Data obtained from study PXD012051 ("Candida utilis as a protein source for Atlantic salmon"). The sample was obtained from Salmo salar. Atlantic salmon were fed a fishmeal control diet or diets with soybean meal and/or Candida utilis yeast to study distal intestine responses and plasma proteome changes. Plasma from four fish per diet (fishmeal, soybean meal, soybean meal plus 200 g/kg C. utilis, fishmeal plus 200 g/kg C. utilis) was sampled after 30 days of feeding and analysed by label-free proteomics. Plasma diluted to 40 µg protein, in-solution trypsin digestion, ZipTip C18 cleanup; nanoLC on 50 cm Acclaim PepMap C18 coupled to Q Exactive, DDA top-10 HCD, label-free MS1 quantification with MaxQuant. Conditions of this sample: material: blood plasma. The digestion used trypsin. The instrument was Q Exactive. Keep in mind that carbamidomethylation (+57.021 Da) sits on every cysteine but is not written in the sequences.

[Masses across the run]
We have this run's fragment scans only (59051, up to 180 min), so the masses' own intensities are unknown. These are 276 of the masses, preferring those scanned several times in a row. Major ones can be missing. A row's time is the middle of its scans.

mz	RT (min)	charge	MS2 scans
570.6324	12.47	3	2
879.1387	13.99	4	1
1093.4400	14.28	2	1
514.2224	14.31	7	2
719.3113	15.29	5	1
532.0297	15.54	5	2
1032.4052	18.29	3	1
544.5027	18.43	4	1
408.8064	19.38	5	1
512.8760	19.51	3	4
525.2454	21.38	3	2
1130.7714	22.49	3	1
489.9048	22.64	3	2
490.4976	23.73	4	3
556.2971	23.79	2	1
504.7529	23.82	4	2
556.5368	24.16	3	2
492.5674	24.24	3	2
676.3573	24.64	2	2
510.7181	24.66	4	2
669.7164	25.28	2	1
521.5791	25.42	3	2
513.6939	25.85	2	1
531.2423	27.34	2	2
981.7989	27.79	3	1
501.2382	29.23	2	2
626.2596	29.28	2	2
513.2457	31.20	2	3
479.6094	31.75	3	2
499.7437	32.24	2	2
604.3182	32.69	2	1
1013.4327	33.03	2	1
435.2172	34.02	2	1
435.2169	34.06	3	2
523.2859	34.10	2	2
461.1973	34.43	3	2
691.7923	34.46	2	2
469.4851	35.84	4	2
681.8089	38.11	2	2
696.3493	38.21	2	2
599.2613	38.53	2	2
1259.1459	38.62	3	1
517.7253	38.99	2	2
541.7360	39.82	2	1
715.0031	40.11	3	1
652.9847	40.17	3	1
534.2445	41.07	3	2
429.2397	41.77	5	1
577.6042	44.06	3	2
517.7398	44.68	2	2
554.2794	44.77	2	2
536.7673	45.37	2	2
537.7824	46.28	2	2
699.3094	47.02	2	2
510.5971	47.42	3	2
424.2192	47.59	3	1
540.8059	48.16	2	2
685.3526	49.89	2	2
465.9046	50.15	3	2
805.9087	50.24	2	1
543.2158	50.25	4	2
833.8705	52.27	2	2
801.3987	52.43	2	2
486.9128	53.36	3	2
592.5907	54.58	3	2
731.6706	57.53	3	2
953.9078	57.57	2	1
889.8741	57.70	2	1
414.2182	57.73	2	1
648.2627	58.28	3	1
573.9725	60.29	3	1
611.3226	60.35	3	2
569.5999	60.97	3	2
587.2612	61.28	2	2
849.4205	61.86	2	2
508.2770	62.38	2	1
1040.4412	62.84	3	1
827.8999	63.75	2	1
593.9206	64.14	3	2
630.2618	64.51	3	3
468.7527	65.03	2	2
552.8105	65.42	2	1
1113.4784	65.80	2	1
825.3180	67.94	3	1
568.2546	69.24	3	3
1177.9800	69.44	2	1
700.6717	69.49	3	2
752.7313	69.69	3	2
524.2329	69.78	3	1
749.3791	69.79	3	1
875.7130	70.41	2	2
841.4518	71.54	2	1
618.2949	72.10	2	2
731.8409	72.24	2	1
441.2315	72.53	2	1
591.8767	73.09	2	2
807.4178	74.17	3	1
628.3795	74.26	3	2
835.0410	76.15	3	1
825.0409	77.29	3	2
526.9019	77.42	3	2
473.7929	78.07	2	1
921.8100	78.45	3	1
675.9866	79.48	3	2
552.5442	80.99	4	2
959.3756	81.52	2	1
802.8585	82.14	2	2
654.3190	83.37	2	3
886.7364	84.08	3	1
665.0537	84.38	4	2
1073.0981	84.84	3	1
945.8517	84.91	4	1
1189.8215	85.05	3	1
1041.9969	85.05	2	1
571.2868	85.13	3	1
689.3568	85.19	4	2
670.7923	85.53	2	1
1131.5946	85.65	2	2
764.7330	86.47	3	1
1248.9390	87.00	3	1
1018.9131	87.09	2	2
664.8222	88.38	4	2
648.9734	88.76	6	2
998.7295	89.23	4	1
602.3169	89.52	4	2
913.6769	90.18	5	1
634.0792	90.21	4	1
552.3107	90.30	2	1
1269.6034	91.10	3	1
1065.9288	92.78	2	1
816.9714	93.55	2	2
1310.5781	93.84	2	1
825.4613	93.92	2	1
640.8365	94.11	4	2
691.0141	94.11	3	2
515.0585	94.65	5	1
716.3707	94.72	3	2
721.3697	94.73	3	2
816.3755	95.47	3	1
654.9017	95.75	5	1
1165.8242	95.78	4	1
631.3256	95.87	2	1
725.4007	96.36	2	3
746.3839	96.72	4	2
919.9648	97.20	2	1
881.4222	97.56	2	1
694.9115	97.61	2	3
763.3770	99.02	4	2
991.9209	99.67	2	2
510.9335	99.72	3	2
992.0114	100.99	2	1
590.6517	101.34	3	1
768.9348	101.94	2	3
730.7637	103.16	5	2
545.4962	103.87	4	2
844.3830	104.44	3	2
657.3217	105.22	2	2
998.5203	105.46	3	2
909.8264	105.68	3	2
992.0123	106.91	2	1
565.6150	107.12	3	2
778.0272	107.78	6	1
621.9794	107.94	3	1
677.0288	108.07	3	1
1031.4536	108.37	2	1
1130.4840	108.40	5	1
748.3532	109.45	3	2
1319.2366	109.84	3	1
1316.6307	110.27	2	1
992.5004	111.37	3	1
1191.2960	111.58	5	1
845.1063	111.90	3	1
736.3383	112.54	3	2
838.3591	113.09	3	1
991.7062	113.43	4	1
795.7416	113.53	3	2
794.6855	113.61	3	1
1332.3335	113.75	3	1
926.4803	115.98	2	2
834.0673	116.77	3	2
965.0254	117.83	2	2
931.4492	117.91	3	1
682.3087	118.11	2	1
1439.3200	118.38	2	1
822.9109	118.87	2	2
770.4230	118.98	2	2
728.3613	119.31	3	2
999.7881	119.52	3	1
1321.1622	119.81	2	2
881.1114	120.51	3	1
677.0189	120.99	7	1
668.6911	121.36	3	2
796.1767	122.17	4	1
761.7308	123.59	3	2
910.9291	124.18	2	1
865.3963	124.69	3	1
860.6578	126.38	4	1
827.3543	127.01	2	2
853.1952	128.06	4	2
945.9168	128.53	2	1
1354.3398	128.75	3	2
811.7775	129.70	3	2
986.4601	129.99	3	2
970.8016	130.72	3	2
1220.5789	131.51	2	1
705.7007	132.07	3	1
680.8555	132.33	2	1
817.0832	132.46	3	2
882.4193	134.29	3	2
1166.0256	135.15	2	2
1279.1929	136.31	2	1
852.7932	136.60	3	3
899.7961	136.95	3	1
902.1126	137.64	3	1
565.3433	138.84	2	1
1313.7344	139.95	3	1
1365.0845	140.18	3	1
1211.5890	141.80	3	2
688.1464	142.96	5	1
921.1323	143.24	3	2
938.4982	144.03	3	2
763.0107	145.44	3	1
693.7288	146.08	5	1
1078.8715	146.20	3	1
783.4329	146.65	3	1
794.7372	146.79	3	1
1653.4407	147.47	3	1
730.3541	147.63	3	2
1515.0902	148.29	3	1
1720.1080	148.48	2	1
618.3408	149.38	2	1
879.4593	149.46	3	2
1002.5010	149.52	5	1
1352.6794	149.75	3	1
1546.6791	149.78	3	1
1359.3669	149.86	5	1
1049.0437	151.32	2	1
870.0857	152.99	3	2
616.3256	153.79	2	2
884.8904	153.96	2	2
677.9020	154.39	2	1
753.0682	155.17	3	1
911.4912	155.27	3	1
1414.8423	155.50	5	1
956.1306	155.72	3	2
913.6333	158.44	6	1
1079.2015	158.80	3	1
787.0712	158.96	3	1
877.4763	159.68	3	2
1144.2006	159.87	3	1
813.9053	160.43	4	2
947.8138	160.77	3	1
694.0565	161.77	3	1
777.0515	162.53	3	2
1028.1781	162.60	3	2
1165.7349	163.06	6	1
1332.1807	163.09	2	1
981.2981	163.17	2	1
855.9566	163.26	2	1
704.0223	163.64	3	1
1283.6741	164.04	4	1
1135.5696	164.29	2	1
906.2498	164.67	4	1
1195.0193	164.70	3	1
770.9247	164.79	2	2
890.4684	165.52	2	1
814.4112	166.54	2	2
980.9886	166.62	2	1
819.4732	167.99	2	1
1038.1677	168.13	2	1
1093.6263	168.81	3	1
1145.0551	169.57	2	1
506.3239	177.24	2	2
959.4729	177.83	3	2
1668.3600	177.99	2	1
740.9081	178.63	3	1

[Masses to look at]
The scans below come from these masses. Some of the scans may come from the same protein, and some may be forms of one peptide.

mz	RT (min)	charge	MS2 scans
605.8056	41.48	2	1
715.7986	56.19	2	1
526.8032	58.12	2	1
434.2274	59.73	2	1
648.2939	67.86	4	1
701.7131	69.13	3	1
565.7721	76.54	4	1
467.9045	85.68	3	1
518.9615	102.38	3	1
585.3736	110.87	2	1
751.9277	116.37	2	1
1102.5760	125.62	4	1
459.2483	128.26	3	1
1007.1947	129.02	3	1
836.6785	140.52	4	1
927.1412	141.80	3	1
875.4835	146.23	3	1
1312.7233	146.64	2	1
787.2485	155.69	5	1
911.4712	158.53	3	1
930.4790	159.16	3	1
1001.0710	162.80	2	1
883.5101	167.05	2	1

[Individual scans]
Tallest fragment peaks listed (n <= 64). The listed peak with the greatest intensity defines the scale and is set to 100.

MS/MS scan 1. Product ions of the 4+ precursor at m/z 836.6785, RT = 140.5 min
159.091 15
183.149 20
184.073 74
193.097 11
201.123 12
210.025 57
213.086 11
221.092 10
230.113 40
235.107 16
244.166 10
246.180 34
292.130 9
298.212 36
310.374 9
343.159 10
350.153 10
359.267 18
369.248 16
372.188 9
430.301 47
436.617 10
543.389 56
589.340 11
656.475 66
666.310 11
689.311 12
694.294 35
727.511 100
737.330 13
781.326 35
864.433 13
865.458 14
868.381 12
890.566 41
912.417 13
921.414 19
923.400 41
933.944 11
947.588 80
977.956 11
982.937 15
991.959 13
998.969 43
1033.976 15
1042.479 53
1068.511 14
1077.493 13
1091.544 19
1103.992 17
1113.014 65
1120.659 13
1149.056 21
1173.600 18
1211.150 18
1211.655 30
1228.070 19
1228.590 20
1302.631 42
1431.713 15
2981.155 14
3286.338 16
Interpreted peaks: 246.180: y2, 359.267: y3, 430.301: y4, 543.389: y5, 656.475: y6, 727.511: y7, 890.566: y8, 947.588: y9, 1211.150: y22++, 1091.544: y30+++, 230.113: b3, 737.330: b8, 923.400: b9, 991.959: b18++, 1113.014: b20++, 982.937: b18-H2O++, 1103.992: b20-H2O++, 193.097: GY-CO internal, 213.086: PD internal, 221.092: GY internal, 235.107: YA internal, 292.130: GYA internal, 298.212: ALL internal, 369.248: ALLA internal, 694.294: PDGTHW internal, 159.091: Imm-W, 1211.655: y22++ M+1
Match: AASPDGTHWPDSENRLFTLEATGYALLALVK 90%
From: Venom factor isoform X1 (LOC106592053, A0ABM3DZ83)

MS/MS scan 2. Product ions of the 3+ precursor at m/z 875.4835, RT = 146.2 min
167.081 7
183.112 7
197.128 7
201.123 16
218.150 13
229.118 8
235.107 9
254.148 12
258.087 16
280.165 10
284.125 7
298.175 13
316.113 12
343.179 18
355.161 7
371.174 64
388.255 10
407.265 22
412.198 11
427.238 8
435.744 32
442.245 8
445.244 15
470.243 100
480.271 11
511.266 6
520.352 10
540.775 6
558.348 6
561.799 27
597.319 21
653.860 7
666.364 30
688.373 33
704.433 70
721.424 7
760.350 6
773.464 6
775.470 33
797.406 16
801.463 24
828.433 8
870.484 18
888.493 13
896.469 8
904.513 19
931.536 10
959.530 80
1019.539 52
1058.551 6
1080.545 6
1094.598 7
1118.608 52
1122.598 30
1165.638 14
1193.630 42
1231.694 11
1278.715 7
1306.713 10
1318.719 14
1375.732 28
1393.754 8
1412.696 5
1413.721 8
Interpreted peaks: 407.265: y3, 520.352: y4, 704.433: y6, 775.470: y7, 904.513: y8, 1019.539: y9, 1118.608: y10, 1231.694: y11, 1318.719: y12, 688.373: b6, 801.463: b7, 888.493: b8, 959.530: b9, 480.271: b9++, 1122.598: b10, 561.799: b10++, 1193.630: b11, 597.319: b11++, 1306.713: b12, 653.860: b12++, 1393.754: b13, 870.484: b8-H2O, 435.744: b8-H2O++, 1375.732: b13-H2O, 773.464: a7, 931.536: a9, 1094.598: a10, 1165.638: a11, 1278.715: a12, 183.112: SL-H2O internal, 201.123: SL internal, 235.107: AY internal, 280.165: PSL-H2O internal, 298.175: PSL internal, 316.113: DEA internal, 445.244: PSLF internal
Match: RPYSLAISAYALSLVDEAPSLFLK 99%
From: Venom factor isoform X1 (LOC106592053, A0ABM3DZ83)

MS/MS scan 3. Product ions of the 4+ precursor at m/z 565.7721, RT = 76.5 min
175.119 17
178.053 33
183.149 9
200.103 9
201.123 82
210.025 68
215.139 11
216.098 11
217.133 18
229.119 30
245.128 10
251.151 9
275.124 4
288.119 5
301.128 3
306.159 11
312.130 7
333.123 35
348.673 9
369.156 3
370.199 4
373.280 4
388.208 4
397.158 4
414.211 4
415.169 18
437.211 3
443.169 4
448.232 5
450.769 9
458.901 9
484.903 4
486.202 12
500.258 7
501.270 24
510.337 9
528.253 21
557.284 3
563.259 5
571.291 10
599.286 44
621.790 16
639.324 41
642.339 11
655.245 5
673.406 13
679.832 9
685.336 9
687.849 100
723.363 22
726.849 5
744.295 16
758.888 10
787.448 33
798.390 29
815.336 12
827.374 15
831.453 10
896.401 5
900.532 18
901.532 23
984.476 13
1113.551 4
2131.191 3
Interpreted peaks: 175.119: y1, 501.270: y7++, 639.324: y9++, 687.849: y10++, 458.901: y10+++, 723.363: y11++, 758.888: y12++, 312.130: b3, 443.169: b4, 744.295: b7, 815.336: b8, 571.291: y4-NH3, 685.336: y5-NH3, 1113.551: y8-NH3, 557.284: y8-NH3++, 655.245: b6-H2O, 414.211: WLN internal, 528.253: NEQR internal
Match: SSHMTEAAAPFEWLNEQRR 90%
From: Venom factor isoform X1 (LOC106592053, A0ABM3DZ83)

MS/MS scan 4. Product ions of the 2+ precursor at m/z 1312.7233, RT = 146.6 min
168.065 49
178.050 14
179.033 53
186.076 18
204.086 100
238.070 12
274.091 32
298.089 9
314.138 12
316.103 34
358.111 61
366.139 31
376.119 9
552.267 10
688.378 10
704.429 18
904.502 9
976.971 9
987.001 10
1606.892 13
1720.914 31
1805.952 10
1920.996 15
Same neutral mass as scan 2, in a different charge state and at about the same time. The peaks in common include that scan's b6, y6 and y8.
Interpreted peaks: 704.429: y6, 904.502: y8, 688.378: b6, 1720.914: b16, 1920.996: b18, 1805.952: y17-H2O
Match: RPYSLAISAYALSLVDEAPSLFLK 60%; or other 40%
From: Venom factor isoform X1 (LOC106592053, A0ABM3DZ83), if the peptide is right

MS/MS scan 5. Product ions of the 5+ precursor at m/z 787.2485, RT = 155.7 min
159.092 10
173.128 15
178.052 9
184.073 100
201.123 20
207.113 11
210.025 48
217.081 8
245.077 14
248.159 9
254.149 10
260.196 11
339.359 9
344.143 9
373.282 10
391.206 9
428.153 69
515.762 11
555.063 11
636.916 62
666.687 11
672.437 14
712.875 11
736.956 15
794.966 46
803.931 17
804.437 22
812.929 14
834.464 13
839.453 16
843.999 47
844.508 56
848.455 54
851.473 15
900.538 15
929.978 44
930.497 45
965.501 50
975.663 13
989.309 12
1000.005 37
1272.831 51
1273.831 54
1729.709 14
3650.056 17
Interpreted peaks: 260.196: y2, 373.282: y3, 975.663: y8, 1272.831: y11, 636.916: y11++, 672.437: y12++, 736.956: y13++, 843.999: y15++, 900.538: y16++, 712.875: b13++, 812.929: b15++, 848.455: b16++, 929.978: b17++, 965.501: b18++, 803.931: b15-H2O++, 804.437: b15-NH3++, 839.453: b16-H2O++, 173.128: SL-CO internal, 201.123: SL internal, 217.081: DE-CO internal, 245.077: DE internal, 344.143: VDE internal, 844.508: y15++ M+1, 1273.831: y11 M+1
Match: SAYSSLKRPYSLAISAYALSLVDEAPSLFLKTLLLK isolated at M+3 90%
From: Venom factor isoform X1 (LOC106592053, A0ABM3DZ83)

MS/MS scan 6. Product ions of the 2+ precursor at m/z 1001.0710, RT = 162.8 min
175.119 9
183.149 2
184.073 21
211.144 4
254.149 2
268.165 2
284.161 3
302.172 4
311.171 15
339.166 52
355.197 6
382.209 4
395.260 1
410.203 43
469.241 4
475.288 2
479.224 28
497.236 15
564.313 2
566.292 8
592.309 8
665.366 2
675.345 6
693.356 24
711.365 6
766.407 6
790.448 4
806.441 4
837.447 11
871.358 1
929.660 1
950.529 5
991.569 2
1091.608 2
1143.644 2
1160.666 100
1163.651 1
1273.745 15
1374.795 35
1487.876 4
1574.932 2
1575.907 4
Interpreted peaks: 175.119: y1, 566.292: y4, 665.366: y5, 766.407: y6, 837.447: y7, 950.529: y8, 1160.666: y10, 1273.745: y11, 1374.795: y12, 1487.876: y13, 1143.644: y10-NH3, 339.166: b3-NH3, 410.203: b4-NH3, 497.236: b5-NH3, 711.365: b7-NH3, 183.149: LP-CO internal, 211.144: LP internal, 284.161: SIT-H2O internal, 302.172: SIT internal
Match: QNLASITLPLIATVYLDR 99%
From: Venom factor isoform X1 (LOC106592053, A0ABM3DZ83)

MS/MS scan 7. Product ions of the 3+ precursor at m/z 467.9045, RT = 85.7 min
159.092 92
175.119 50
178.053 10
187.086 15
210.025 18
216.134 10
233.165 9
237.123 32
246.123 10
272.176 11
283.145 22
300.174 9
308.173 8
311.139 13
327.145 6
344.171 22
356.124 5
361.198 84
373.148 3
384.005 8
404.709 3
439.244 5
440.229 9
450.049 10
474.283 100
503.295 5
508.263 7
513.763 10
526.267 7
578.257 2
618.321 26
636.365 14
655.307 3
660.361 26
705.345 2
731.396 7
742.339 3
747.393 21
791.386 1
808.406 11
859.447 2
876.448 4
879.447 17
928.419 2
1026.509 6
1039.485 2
Interpreted peaks: 175.119: y1, 361.198: y2, 474.283: y3, 660.361: y4, 747.393: y5, 216.134: b2, 526.267: b4, 655.307: b5, 742.339: b6, 928.419: b7, 344.171: y2-NH3, 283.145: FY-CO internal, 311.139: FY internal, 159.092: Imm-W
Match: SKFYESWLWR 99%
From: Venom factor isoform X1 (LOC106592053, A0ABM3DZ83)

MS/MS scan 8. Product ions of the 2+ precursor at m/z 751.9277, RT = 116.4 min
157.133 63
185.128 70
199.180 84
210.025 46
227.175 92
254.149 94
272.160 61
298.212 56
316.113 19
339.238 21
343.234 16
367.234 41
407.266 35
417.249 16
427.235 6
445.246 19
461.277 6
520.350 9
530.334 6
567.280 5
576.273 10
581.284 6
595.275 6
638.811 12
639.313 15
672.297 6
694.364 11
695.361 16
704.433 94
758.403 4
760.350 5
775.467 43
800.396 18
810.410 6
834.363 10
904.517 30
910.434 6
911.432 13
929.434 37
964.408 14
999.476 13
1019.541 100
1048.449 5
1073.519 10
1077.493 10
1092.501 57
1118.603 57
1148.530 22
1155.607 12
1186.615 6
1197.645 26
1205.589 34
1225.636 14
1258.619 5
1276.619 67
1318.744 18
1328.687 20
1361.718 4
Against scan 2, this peptide measures about 1121.59 Da lighter. Recurring here: scan 2's y3, y4, y6, y7, y8, y9 and y10. Moved by the same mass: that scan's b12 to 185.128 (b2 here), b13 to 272.160 (b3 here).
Interpreted peaks: 407.266: y3, 520.350: y4, 704.433: y6, 775.467: y7, 904.517: y8, 1019.541: y9, 1118.603: y10, 185.128: b2, 272.160: b3, 254.149: b3-H2O, 367.234: b4-H2O, 1225.636: b12-H2O, 157.133: a2, 316.113: DEA internal, 445.246: PSLF internal, 461.277: SLFL internal
Match: ALSLVDEAPSLFLK 99%
From: Venom factor isoform X1 (LOC106592053, A0ABM3DZ83)

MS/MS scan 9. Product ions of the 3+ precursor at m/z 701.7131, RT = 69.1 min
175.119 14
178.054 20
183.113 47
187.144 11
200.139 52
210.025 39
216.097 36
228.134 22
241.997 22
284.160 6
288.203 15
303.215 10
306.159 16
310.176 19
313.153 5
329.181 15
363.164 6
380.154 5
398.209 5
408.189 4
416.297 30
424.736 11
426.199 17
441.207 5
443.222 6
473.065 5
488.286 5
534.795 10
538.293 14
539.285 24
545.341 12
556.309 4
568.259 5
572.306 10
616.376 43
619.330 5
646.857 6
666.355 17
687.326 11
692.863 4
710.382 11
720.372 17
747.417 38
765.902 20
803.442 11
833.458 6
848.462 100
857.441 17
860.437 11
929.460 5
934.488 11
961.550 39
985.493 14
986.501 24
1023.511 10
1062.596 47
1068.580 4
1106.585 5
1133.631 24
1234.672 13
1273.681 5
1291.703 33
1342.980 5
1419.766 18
Interpreted peaks: 303.215: y2, 416.297: y3, 545.341: y4, 616.376: y5, 747.417: y6, 848.462: y7, 424.736: y7++, 961.550: y8, 1062.596: y9, 1133.631: y10, 1234.672: y11, 1291.703: y12, 1419.766: y13, 710.382: y13++, 228.134: b2, 329.181: b3, 443.222: b4, 556.309: b5, 1273.681: y12-H2O, 765.902: y14-NH3++, 426.199: b4-NH3, 538.293: b5-H2O, 539.285: b5-NH3, 666.355: b6-H2O, 1023.511: b10-H2O, 200.139: a2, 216.097: TN internal
Match: QVTNLQQGTATLTMAEIRK 99%
From: Venom factor isoform X1 (LOC106592053, A0ABM3DZ83)

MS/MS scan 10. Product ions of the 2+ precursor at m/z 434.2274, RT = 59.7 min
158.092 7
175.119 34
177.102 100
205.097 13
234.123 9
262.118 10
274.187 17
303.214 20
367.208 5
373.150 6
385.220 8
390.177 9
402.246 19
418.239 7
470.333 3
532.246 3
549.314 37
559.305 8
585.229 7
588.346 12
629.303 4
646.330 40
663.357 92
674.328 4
Interpreted peaks: 175.119: y1, 274.187: y2, 402.246: y3, 549.314: y4, 663.357: y5, 205.097: b2, 158.092: y1-NH3, 385.220: y3-NH3, 646.330: y5-NH3, 177.102: a2, 234.123: FN-CO internal, 262.118: FN internal, 390.177: NFQ internal
Match: GFNFQVR 99%
From: Venom factor isoform X1 (LOC106592053, A0ABM3DZ83)

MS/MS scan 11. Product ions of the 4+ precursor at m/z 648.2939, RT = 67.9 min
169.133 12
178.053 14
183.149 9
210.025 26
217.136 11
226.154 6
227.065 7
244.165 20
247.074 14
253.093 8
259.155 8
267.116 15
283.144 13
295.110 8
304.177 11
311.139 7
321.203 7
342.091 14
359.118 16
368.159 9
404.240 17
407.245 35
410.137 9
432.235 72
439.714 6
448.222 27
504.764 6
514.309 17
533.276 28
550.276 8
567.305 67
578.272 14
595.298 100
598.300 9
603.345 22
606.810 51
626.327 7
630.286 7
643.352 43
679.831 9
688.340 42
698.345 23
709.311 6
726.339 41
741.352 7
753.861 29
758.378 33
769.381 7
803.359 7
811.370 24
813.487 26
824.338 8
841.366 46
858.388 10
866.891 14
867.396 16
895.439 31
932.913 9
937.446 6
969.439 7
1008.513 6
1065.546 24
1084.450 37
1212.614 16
Interpreted peaks: 244.165: y2, 514.309: y4, 643.352: y5, 758.378: y6, 895.439: y7, 448.222: y7++, 1008.513: y8, 504.764: y8++, 1065.546: y9, 533.276: y9++, 1212.614: y10, 606.810: y10++, 688.340: y11++, 753.861: y12++, 811.370: y13++, 932.913: y15++, 304.177: b2, 432.235: b3, 595.298: b4, 726.339: b5, 841.366: b6, 1084.450: b8, 226.154: y2-H2O, 626.327: y5-NH3, 741.352: y6-NH3, 439.714: y7-NH3++, 598.300: y10-NH3++, 679.831: y11-NH3++, 866.891: y14-NH3++, 578.272: b4-NH3, 709.311: b5-NH3, 824.338: b6-NH3, 404.240: a3, 567.305: a4, 698.345: a5, 247.074: MD internal, 253.093: HD internal, 267.116: YM-CO internal, 283.144: YF-CO internal, 295.110: YM internal, 311.139: YF internal, 359.118: DQD internal, 368.159: YFG internal, 410.137: YMD internal, 867.396: y14-NH3++ M+1
Match: RFQYMDQDMYFGLHDERNPK 99%
From: Venom factor isoform X1 (LOC106592053, A0ABM3DZ83)

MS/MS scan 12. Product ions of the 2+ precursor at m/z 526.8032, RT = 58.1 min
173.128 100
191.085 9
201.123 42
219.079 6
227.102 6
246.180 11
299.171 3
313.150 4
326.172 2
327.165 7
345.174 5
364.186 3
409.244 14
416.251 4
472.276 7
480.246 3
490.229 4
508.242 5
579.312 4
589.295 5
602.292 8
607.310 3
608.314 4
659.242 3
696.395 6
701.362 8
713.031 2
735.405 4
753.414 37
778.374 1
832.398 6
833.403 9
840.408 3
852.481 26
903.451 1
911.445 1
Interpreted peaks: 246.180: y2, 409.244: y3, 696.395: y6, 753.414: y7, 852.481: y8, 201.123: b2, 735.405: y7-H2O, 173.128: a2, 345.174: GSSI internal, 364.186: SIY internal
Match: SLVGSSIYVK 99%
From: Venom factor isoform X1 (LOC106592053, A0ABM3DZ83)

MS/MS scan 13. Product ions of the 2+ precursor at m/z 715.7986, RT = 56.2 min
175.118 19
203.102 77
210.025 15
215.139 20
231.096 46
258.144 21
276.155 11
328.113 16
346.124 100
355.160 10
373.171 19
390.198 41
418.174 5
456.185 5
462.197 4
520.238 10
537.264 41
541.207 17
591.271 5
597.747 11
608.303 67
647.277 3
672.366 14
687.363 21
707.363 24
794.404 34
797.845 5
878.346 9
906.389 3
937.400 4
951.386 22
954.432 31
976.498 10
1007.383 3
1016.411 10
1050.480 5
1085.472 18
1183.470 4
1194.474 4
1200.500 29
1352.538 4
Interpreted peaks: 276.155: y2, 390.198: y3, 537.264: y4, 608.303: y5, 794.404: y7, 954.432: y8, 1085.472: y9, 1200.500: y10, 231.096: b2, 346.124: b3, 258.144: y2-H2O, 373.171: y3-NH3, 520.238: y4-NH3, 591.271: y5-NH3, 937.400: y8-NH3, 1183.470: y10-NH3, 328.113: b3-H2O, 203.102: a2, 418.174: CSVA internal, 462.197: AFNE internal
Match: TEDMCSVAFNEK 99%
From: Venom factor isoform X1 (LOC106592053, A0ABM3DZ83)

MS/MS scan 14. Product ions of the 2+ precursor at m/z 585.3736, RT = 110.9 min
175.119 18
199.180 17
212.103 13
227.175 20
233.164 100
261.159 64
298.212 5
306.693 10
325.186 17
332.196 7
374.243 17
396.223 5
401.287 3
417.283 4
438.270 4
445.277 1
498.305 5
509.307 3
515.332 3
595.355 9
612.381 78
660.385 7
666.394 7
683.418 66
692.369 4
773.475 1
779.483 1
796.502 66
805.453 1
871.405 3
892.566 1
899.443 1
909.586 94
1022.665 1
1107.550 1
Interpreted peaks: 175.119: y1, 401.287: y3, 515.332: y4, 612.381: y5, 306.693: y5++, 683.418: y6, 796.502: y7, 909.586: y8, 1022.665: y9, 261.159: b2, 374.243: b3, 498.305: y4-NH3, 595.355: y5-NH3, 666.394: y6-NH3, 779.483: y7-NH3, 892.566: y8-NH3, 233.164: a2, 199.180: IL-CO internal, 212.103: PN internal, 227.175: IL internal, 298.212: LLA internal, 325.186: PNI internal, 396.223: LAPN internal, 438.270: PNIL internal
Match: FILLAPNILR 99%
From: Venom factor isoform X1 (LOC106592053, A0ABM3DZ83)

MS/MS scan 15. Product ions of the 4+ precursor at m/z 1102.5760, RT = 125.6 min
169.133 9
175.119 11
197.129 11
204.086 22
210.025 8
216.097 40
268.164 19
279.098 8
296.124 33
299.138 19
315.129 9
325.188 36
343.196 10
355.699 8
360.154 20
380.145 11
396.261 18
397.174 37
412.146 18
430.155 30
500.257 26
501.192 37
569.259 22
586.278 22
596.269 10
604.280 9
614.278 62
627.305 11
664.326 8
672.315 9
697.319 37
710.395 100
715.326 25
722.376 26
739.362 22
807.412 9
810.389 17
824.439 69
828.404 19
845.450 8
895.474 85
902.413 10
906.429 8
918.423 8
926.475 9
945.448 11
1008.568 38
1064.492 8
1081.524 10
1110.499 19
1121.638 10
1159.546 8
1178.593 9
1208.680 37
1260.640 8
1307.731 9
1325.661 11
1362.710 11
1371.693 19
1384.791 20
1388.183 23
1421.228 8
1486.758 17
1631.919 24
Interpreted peaks: 175.119: y1, 500.257: y4, 710.395: y6, 355.699: y6++, 824.439: y7, 895.474: y8, 1008.568: y9, 1121.638: y10, 1208.680: y11, 1307.731: y12, 1631.919: y15, 722.376: b6, 1081.524: b9, 1325.661: b11, 1388.183: b25++, 807.412: y7-NH3, 1260.640: y24-NH3++, 1362.710: y26-NH3++, 1064.492: b9-NH3, 926.475: b16-H2O++, 299.138: a2, 169.133: VP-CO internal, 197.129: VP internal, 268.164: PGL internal, 325.188: PVQ internal, 360.154: PFD internal, 396.261: KPGL internal, 604.280: PFDIM internal
Match: YYKPGLPFDIMIQVGFQDGSPAHNVPVQVSLLANPITSHR isolated at M+1 75%; or YYKPGLPFDIMIQVGFQDGSPAHN(deam)VPVQVSLLANPITSHR 10%; or other 15%
The 1 Da shift has two readings: isotope or deamidation.
From: Venom factor isoform X1 (LOC106592053, A0ABM3DZ83)

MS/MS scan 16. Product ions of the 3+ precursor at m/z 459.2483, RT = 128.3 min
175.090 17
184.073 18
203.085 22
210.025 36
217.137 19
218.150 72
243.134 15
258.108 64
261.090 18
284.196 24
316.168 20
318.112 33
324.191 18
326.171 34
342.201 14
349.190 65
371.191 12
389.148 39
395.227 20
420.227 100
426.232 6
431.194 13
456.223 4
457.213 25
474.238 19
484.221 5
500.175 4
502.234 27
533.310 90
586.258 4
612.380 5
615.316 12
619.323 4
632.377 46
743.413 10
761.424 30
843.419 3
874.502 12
Interpreted peaks: 218.150: y2, 349.190: y3, 420.227: y4, 533.310: y5, 632.377: y6, 761.424: y7, 874.502: y8, 258.108: b3, 389.148: b4, 502.234: b5, 615.316: b6, 843.419: b8, 743.413: y7-H2O, 484.221: b5-H2O, 474.238: a5, 175.090: AM-CO internal, 203.085: AM internal, 243.134: LE internal, 261.090: EM internal, 284.196: VLA internal, 316.168: LAM internal, 318.112: GEM internal, 324.191: LEV-H2O internal, 342.201: LEV internal, 431.194: GEML internal
Match: AGEMLLEVLAMAK 99%
From: Venom factor isoform X1 (LOC106592053, A0ABM3DZ83)

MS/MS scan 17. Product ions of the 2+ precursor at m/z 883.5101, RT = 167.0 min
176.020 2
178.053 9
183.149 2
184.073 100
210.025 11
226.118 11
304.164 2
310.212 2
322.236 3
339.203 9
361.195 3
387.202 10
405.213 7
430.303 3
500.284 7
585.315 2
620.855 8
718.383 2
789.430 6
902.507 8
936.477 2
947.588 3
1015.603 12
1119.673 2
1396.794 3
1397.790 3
Interpreted peaks: 430.303: y4, 947.588: y9, 1119.673: y11, 304.164: b2, 405.213: b3, 718.383: b6, 387.202: b3-H2O, 500.284: b4-H2O
Match: (carb)-LFTLEATGYALLALVK 40%; or other 60%
From: Venom factor isoform X1 (LOC106592053, A0ABM3DZ83), if the peptide is right

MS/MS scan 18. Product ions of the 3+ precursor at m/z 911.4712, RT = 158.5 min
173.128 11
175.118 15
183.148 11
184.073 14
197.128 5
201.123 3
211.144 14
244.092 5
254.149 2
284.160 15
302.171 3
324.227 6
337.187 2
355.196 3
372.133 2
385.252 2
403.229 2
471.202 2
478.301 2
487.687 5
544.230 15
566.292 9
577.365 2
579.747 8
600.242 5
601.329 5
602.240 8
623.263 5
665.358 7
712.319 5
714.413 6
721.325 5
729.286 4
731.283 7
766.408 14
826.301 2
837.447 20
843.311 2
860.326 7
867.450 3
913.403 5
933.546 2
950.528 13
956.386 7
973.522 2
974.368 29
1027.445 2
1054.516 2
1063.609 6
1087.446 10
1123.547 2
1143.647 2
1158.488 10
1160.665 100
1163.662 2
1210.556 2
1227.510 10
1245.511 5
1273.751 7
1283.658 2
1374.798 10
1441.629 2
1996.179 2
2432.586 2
Compared with scan 6, the neutral mass is about 731.26 Da heavier. Shared peaks include scan 6's y4, y5, y6, y7, y8, y10, y11 and y12.
Interpreted peaks: 175.118: y1, 403.229: y3, 566.292: y4, 665.358: y5, 766.408: y6, 837.447: y7, 950.528: y8, 1063.609: y9, 1160.665: y10, 1273.751: y11, 1374.798: y12, 602.240: b6, 731.283: b7, 860.326: b8, 974.368: b9, 1087.446: b10, 1158.488: b11, 1245.511: b12, 1143.647: y10-NH3, 1227.510: b12-H2O, 1441.629: b14-H2O, 173.128: SI-CO internal, 183.148: LP-CO internal, 201.123: SI internal, 211.144: LP internal, 244.092: Q(deam)N internal, 284.160: SIT-H2O internal, 302.171: SIT internal, 324.227: LPL internal, 372.133: PGGC internal, 471.202: PGGCV internal, 600.242: PGGCVE internal
Match: MPGGCVEQ(deam)NLASITLPLIATVYLDR 85%; or MPGGCVEQN(deam)LASITLPLIATVYLDR 15%
Localization is not certain.
From: Venom factor isoform X1 (LOC106592053, A0ABM3DZ83)

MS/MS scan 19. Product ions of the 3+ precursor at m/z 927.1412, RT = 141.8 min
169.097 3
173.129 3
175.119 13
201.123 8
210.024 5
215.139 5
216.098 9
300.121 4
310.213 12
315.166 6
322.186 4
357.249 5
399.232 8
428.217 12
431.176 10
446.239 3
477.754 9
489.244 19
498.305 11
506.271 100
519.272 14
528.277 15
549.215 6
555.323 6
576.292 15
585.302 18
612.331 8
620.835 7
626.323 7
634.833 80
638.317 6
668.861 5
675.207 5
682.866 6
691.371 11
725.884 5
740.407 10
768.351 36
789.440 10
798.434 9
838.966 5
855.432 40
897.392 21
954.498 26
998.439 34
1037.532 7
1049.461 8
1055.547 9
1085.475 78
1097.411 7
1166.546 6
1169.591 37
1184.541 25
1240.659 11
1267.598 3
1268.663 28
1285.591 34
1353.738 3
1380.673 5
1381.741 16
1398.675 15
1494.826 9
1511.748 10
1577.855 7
Interpreted peaks: 175.119: y1, 322.186: y2, 506.271: y4, 768.351: y6, 897.392: y7, 998.439: y8, 1085.475: y9, 1184.541: y10, 1285.591: y11, 1398.675: y12, 1511.748: y13, 399.232: b3, 498.305: b4, 555.323: b5, 740.407: b7, 855.432: b8, 428.217: b8++, 954.498: b9, 477.754: b9++, 1055.547: b10, 528.277: b10++, 1169.591: b11, 585.302: b11++, 1268.663: b12, 634.833: b12++, 1381.741: b13, 691.371: b13++, 1494.826: b14, 798.434: b15++, 489.244: y4-NH3, 1380.673: y12-H2O, 1037.532: b10-H2O, 519.272: b10-H2O++, 576.292: b11-H2O++, 626.323: b12-NH3++, 682.866: b13-NH3++, 1577.855: b15-H2O, 789.440: b15-H2O++, 838.966: b16-H2O++, 1240.659: a12, 1353.738: a13, 173.129: VT-CO internal, 201.123: VT internal, 215.139: LT internal, 216.098: TN internal, 315.166: VTN internal
Match: RLEVGGQDVTNVLLTVSTEMMPSFR 99%
From: Venom factor isoform X1 (LOC106592053, A0ABM3DZ83)

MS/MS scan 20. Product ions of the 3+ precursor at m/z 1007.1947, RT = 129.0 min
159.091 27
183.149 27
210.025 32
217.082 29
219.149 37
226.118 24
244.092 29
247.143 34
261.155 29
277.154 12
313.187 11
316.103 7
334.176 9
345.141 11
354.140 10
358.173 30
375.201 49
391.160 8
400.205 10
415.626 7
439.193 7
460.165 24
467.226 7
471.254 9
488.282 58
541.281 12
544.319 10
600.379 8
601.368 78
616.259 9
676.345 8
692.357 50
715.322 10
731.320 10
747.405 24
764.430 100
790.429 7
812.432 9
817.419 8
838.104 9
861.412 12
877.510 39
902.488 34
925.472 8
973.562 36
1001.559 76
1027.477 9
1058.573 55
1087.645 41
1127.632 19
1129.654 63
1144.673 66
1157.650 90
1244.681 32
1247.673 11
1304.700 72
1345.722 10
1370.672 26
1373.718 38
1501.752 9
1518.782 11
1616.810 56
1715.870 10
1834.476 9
Interpreted peaks: 261.155: y2, 375.201: y3, 488.282: y4, 601.368: y5, 764.430: y6, 877.510: y7, 1087.645: y9, 1144.673: y10, 1304.700: y11, 1518.782: y13, 247.143: b2, 334.176: b3, 692.357: b6, 902.488: b8, 1001.559: b9, 1058.573: b10, 1157.650: b11, 1244.681: b12, 1373.718: b13, 1616.810: b15, 1715.870: b16, 358.173: y3-NH3, 471.254: y4-NH3, 747.405: y6-NH3, 973.562: y8-NH3, 1127.632: y10-NH3, 1501.752: y13-NH3, 219.149: a2, 1129.654: a11, 1345.722: a13, 217.082: SE internal, 244.092: QD internal, 277.154: LY internal, 345.141: SEQ internal, 460.165: SEQD internal, 600.379: PLLYL internal
Match: VFSMARPLVGVSEQDVCGPLLYLLNNK 99%
From: Venom factor isoform X1 (LOC106592053, A0ABM3DZ83)

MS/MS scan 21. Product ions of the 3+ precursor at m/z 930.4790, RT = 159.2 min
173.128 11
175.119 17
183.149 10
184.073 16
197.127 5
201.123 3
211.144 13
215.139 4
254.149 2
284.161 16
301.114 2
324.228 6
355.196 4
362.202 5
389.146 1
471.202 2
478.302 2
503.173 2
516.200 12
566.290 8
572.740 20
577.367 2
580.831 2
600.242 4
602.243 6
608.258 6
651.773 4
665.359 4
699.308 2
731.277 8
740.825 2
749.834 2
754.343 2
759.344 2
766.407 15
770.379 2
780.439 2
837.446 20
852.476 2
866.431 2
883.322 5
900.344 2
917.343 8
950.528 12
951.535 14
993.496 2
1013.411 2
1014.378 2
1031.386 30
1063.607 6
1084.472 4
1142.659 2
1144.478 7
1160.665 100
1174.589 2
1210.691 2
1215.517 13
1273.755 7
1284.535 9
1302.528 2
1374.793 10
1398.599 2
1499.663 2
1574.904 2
Interpreted peaks: 175.119: y1, 566.290: y4, 665.359: y5, 766.407: y6, 837.446: y7, 950.528: y8, 1063.607: y9, 1160.665: y10, 580.831: y10++, 1273.755: y11, 1374.793: y12, 1574.904: y14, 917.343: b8, 1031.386: b9, 1144.478: b10, 1215.517: b11, 1302.528: b12, 1142.659: y10-H2O, 1014.378: b9-NH3, 1284.535: b12-H2O, 1398.599: b13-NH3, 1499.663: b14-NH3, 173.128: SI-CO internal, 183.149: LP-CO internal, 197.127: IT-H2O internal, 201.123: SI internal, 211.144: LP internal, 215.139: IT internal, 324.228: LPL internal, 389.146: CVE internal, 951.535: y8 M+1
Match: (ac)-MP(ox)GGCVEQNLASITLPLIATVYLDR 15%; or (ac)-M(ox)PGGCVEQNLASITLPLIATVYLDR 15%; or other 70%
Localization is not certain.
From: Venom factor isoform X1 (LOC106592053, A0ABM3DZ83), if the peptide is right

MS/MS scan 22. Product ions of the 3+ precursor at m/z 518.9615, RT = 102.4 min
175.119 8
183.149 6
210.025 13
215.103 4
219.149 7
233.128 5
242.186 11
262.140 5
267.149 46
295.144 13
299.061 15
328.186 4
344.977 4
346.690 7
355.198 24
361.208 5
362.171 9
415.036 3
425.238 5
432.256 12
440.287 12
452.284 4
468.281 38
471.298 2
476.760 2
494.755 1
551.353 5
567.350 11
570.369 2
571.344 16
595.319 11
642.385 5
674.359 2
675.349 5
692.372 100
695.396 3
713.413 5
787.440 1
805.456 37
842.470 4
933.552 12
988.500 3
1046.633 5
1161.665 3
Interpreted peaks: 175.119: y1, 432.256: y4, 595.319: y5, 692.372: y6, 346.690: y6++, 805.456: y7, 933.552: y8, 1046.633: y9, 1161.665: y10, 295.144: b2, 674.359: y6-H2O, 675.349: y6-NH3, 787.440: y7-H2O, 695.396: y12-H2O++, 267.149: a2, 215.103: VD internal, 242.186: LK internal, 328.186: VDL internal, 362.171: FVD internal
Match: FFVDLKLPYSVAR 99%
From: Venom factor isoform X1 (LOC106592053, A0ABM3DZ83)

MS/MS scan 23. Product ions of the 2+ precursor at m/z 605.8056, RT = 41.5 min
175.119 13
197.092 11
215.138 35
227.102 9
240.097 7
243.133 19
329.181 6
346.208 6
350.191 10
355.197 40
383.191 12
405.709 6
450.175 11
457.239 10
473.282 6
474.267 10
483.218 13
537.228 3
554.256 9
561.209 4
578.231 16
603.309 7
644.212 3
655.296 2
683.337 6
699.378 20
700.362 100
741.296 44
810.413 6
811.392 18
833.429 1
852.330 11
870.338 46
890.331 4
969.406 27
Interpreted peaks: 346.208: y3, 474.267: y4, 603.309: y5, 700.362: y6, 383.191: b4, 329.181: y3-NH3, 457.239: y4-NH3, 683.337: y6-NH3, 810.413: y7-H2O, 811.392: y7-NH3, 405.709: y7-H2O++, 355.197: a4, 483.218: QPEQ internal, 554.256: PEQQA internal
Match: (pyro)-QTGLQPEQQAK 99%
From: Venom factor isoform X1 (LOC106592053, A0ABM3DZ83)
Likely interfering peptide: ELVEYQCDR (2+), giving 175.119: y1, 243.133: b2, 450.175: y3, 578.231: y4, 741.296: y5, 870.338: y6, 969.406: y7

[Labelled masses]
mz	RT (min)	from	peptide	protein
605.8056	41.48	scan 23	(pyro)-QTGLQPEQQAK	Venom factor isoform X1 (A0ABM3DZ83)
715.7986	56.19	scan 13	TEDMCSVAFNEK	Venom factor isoform X1 (A0ABM3DZ83)
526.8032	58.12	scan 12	SLVGSSIYVK	Venom factor isoform X1 (A0ABM3DZ83)
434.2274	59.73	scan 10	GFNFQVR	Venom factor isoform X1 (A0ABM3DZ83)
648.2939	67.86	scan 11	RFQYMDQDMYFGLHDERNPK	Venom factor isoform X1 (A0ABM3DZ83)
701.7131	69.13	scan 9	QVTNLQQGTATLTMAEIRK	Venom factor isoform X1 (A0ABM3DZ83)
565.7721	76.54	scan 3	SSHMTEAAAPFEWLNEQRR	Venom factor isoform X1 (A0ABM3DZ83)
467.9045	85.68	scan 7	SKFYESWLWR	Venom factor isoform X1 (A0ABM3DZ83)
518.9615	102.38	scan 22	FFVDLKLPYSVAR	Venom factor isoform X1 (A0ABM3DZ83)
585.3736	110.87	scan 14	FILLAPNILR	Venom factor isoform X1 (A0ABM3DZ83)
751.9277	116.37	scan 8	ALSLVDEAPSLFLK	Venom factor isoform X1 (A0ABM3DZ83)
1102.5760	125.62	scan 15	YYKPGLPFDIMIQVGFQDGSPAHNVPVQVSLLANPITSHR isolated at M+1 (uncertain)	Venom factor isoform X1 (A0ABM3DZ83)
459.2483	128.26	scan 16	AGEMLLEVLAMAK	Venom factor isoform X1 (A0ABM3DZ83)
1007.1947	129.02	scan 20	VFSMARPLVGVSEQDVCGPLLYLLNNK	Venom factor isoform X1 (A0ABM3DZ83)
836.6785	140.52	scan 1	AASPDGTHWPDSENRLFTLEATGYALLALVK	Venom factor isoform X1 (A0ABM3DZ83)
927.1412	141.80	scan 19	RLEVGGQDVTNVLLTVSTEMMPSFR	Venom factor isoform X1 (A0ABM3DZ83)
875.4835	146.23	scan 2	RPYSLAISAYALSLVDEAPSLFLK	Venom factor isoform X1 (A0ABM3DZ83)
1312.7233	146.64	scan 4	RPYSLAISAYALSLVDEAPSLFLK (uncertain)	Venom factor isoform X1 (A0ABM3DZ83), if the peptide is right
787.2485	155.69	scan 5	SAYSSLKRPYSLAISAYALSLVDEAPSLFLKTLLLK isolated at M+3	Venom factor isoform X1 (A0ABM3DZ83)
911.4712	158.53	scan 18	MPGGCVEQ(deam)NLASITLPLIATVYLDR (site uncertain)	Venom factor isoform X1 (A0ABM3DZ83)
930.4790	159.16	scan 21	(ac)-MP(ox)GGCVEQNLASITLPLIATVYLDR (only a guess)	Venom factor isoform X1 (A0ABM3DZ83), if the peptide is right
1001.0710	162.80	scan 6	QNLASITLPLIATVYLDR	Venom factor isoform X1 (A0ABM3DZ83)
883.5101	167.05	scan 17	(carb)-LFTLEATGYALLALVK (only a guess)	Venom factor isoform X1 (A0ABM3DZ83), if the peptide is right

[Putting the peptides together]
- Scans 1, 2, 3, 5, 6, 7, 8, 9, 10, 11, 12, 13, 14, 15, 16, 18, 19, 20, 22 and 23: 20 peptides of Venom factor isoform X1 (LOC106592053, A0ABM3DZ83). These scans cover residues 40-59, 68-77, 332-350, 357-366, 402-441, 465-475, 544-568, 618-624, 866-875, 933-945, 972-983, 1007-1019, 1108-1132, 1187-1213 and 1283-1368 of its 1774 residues. Scans 4, 17 and 21 may belong here too.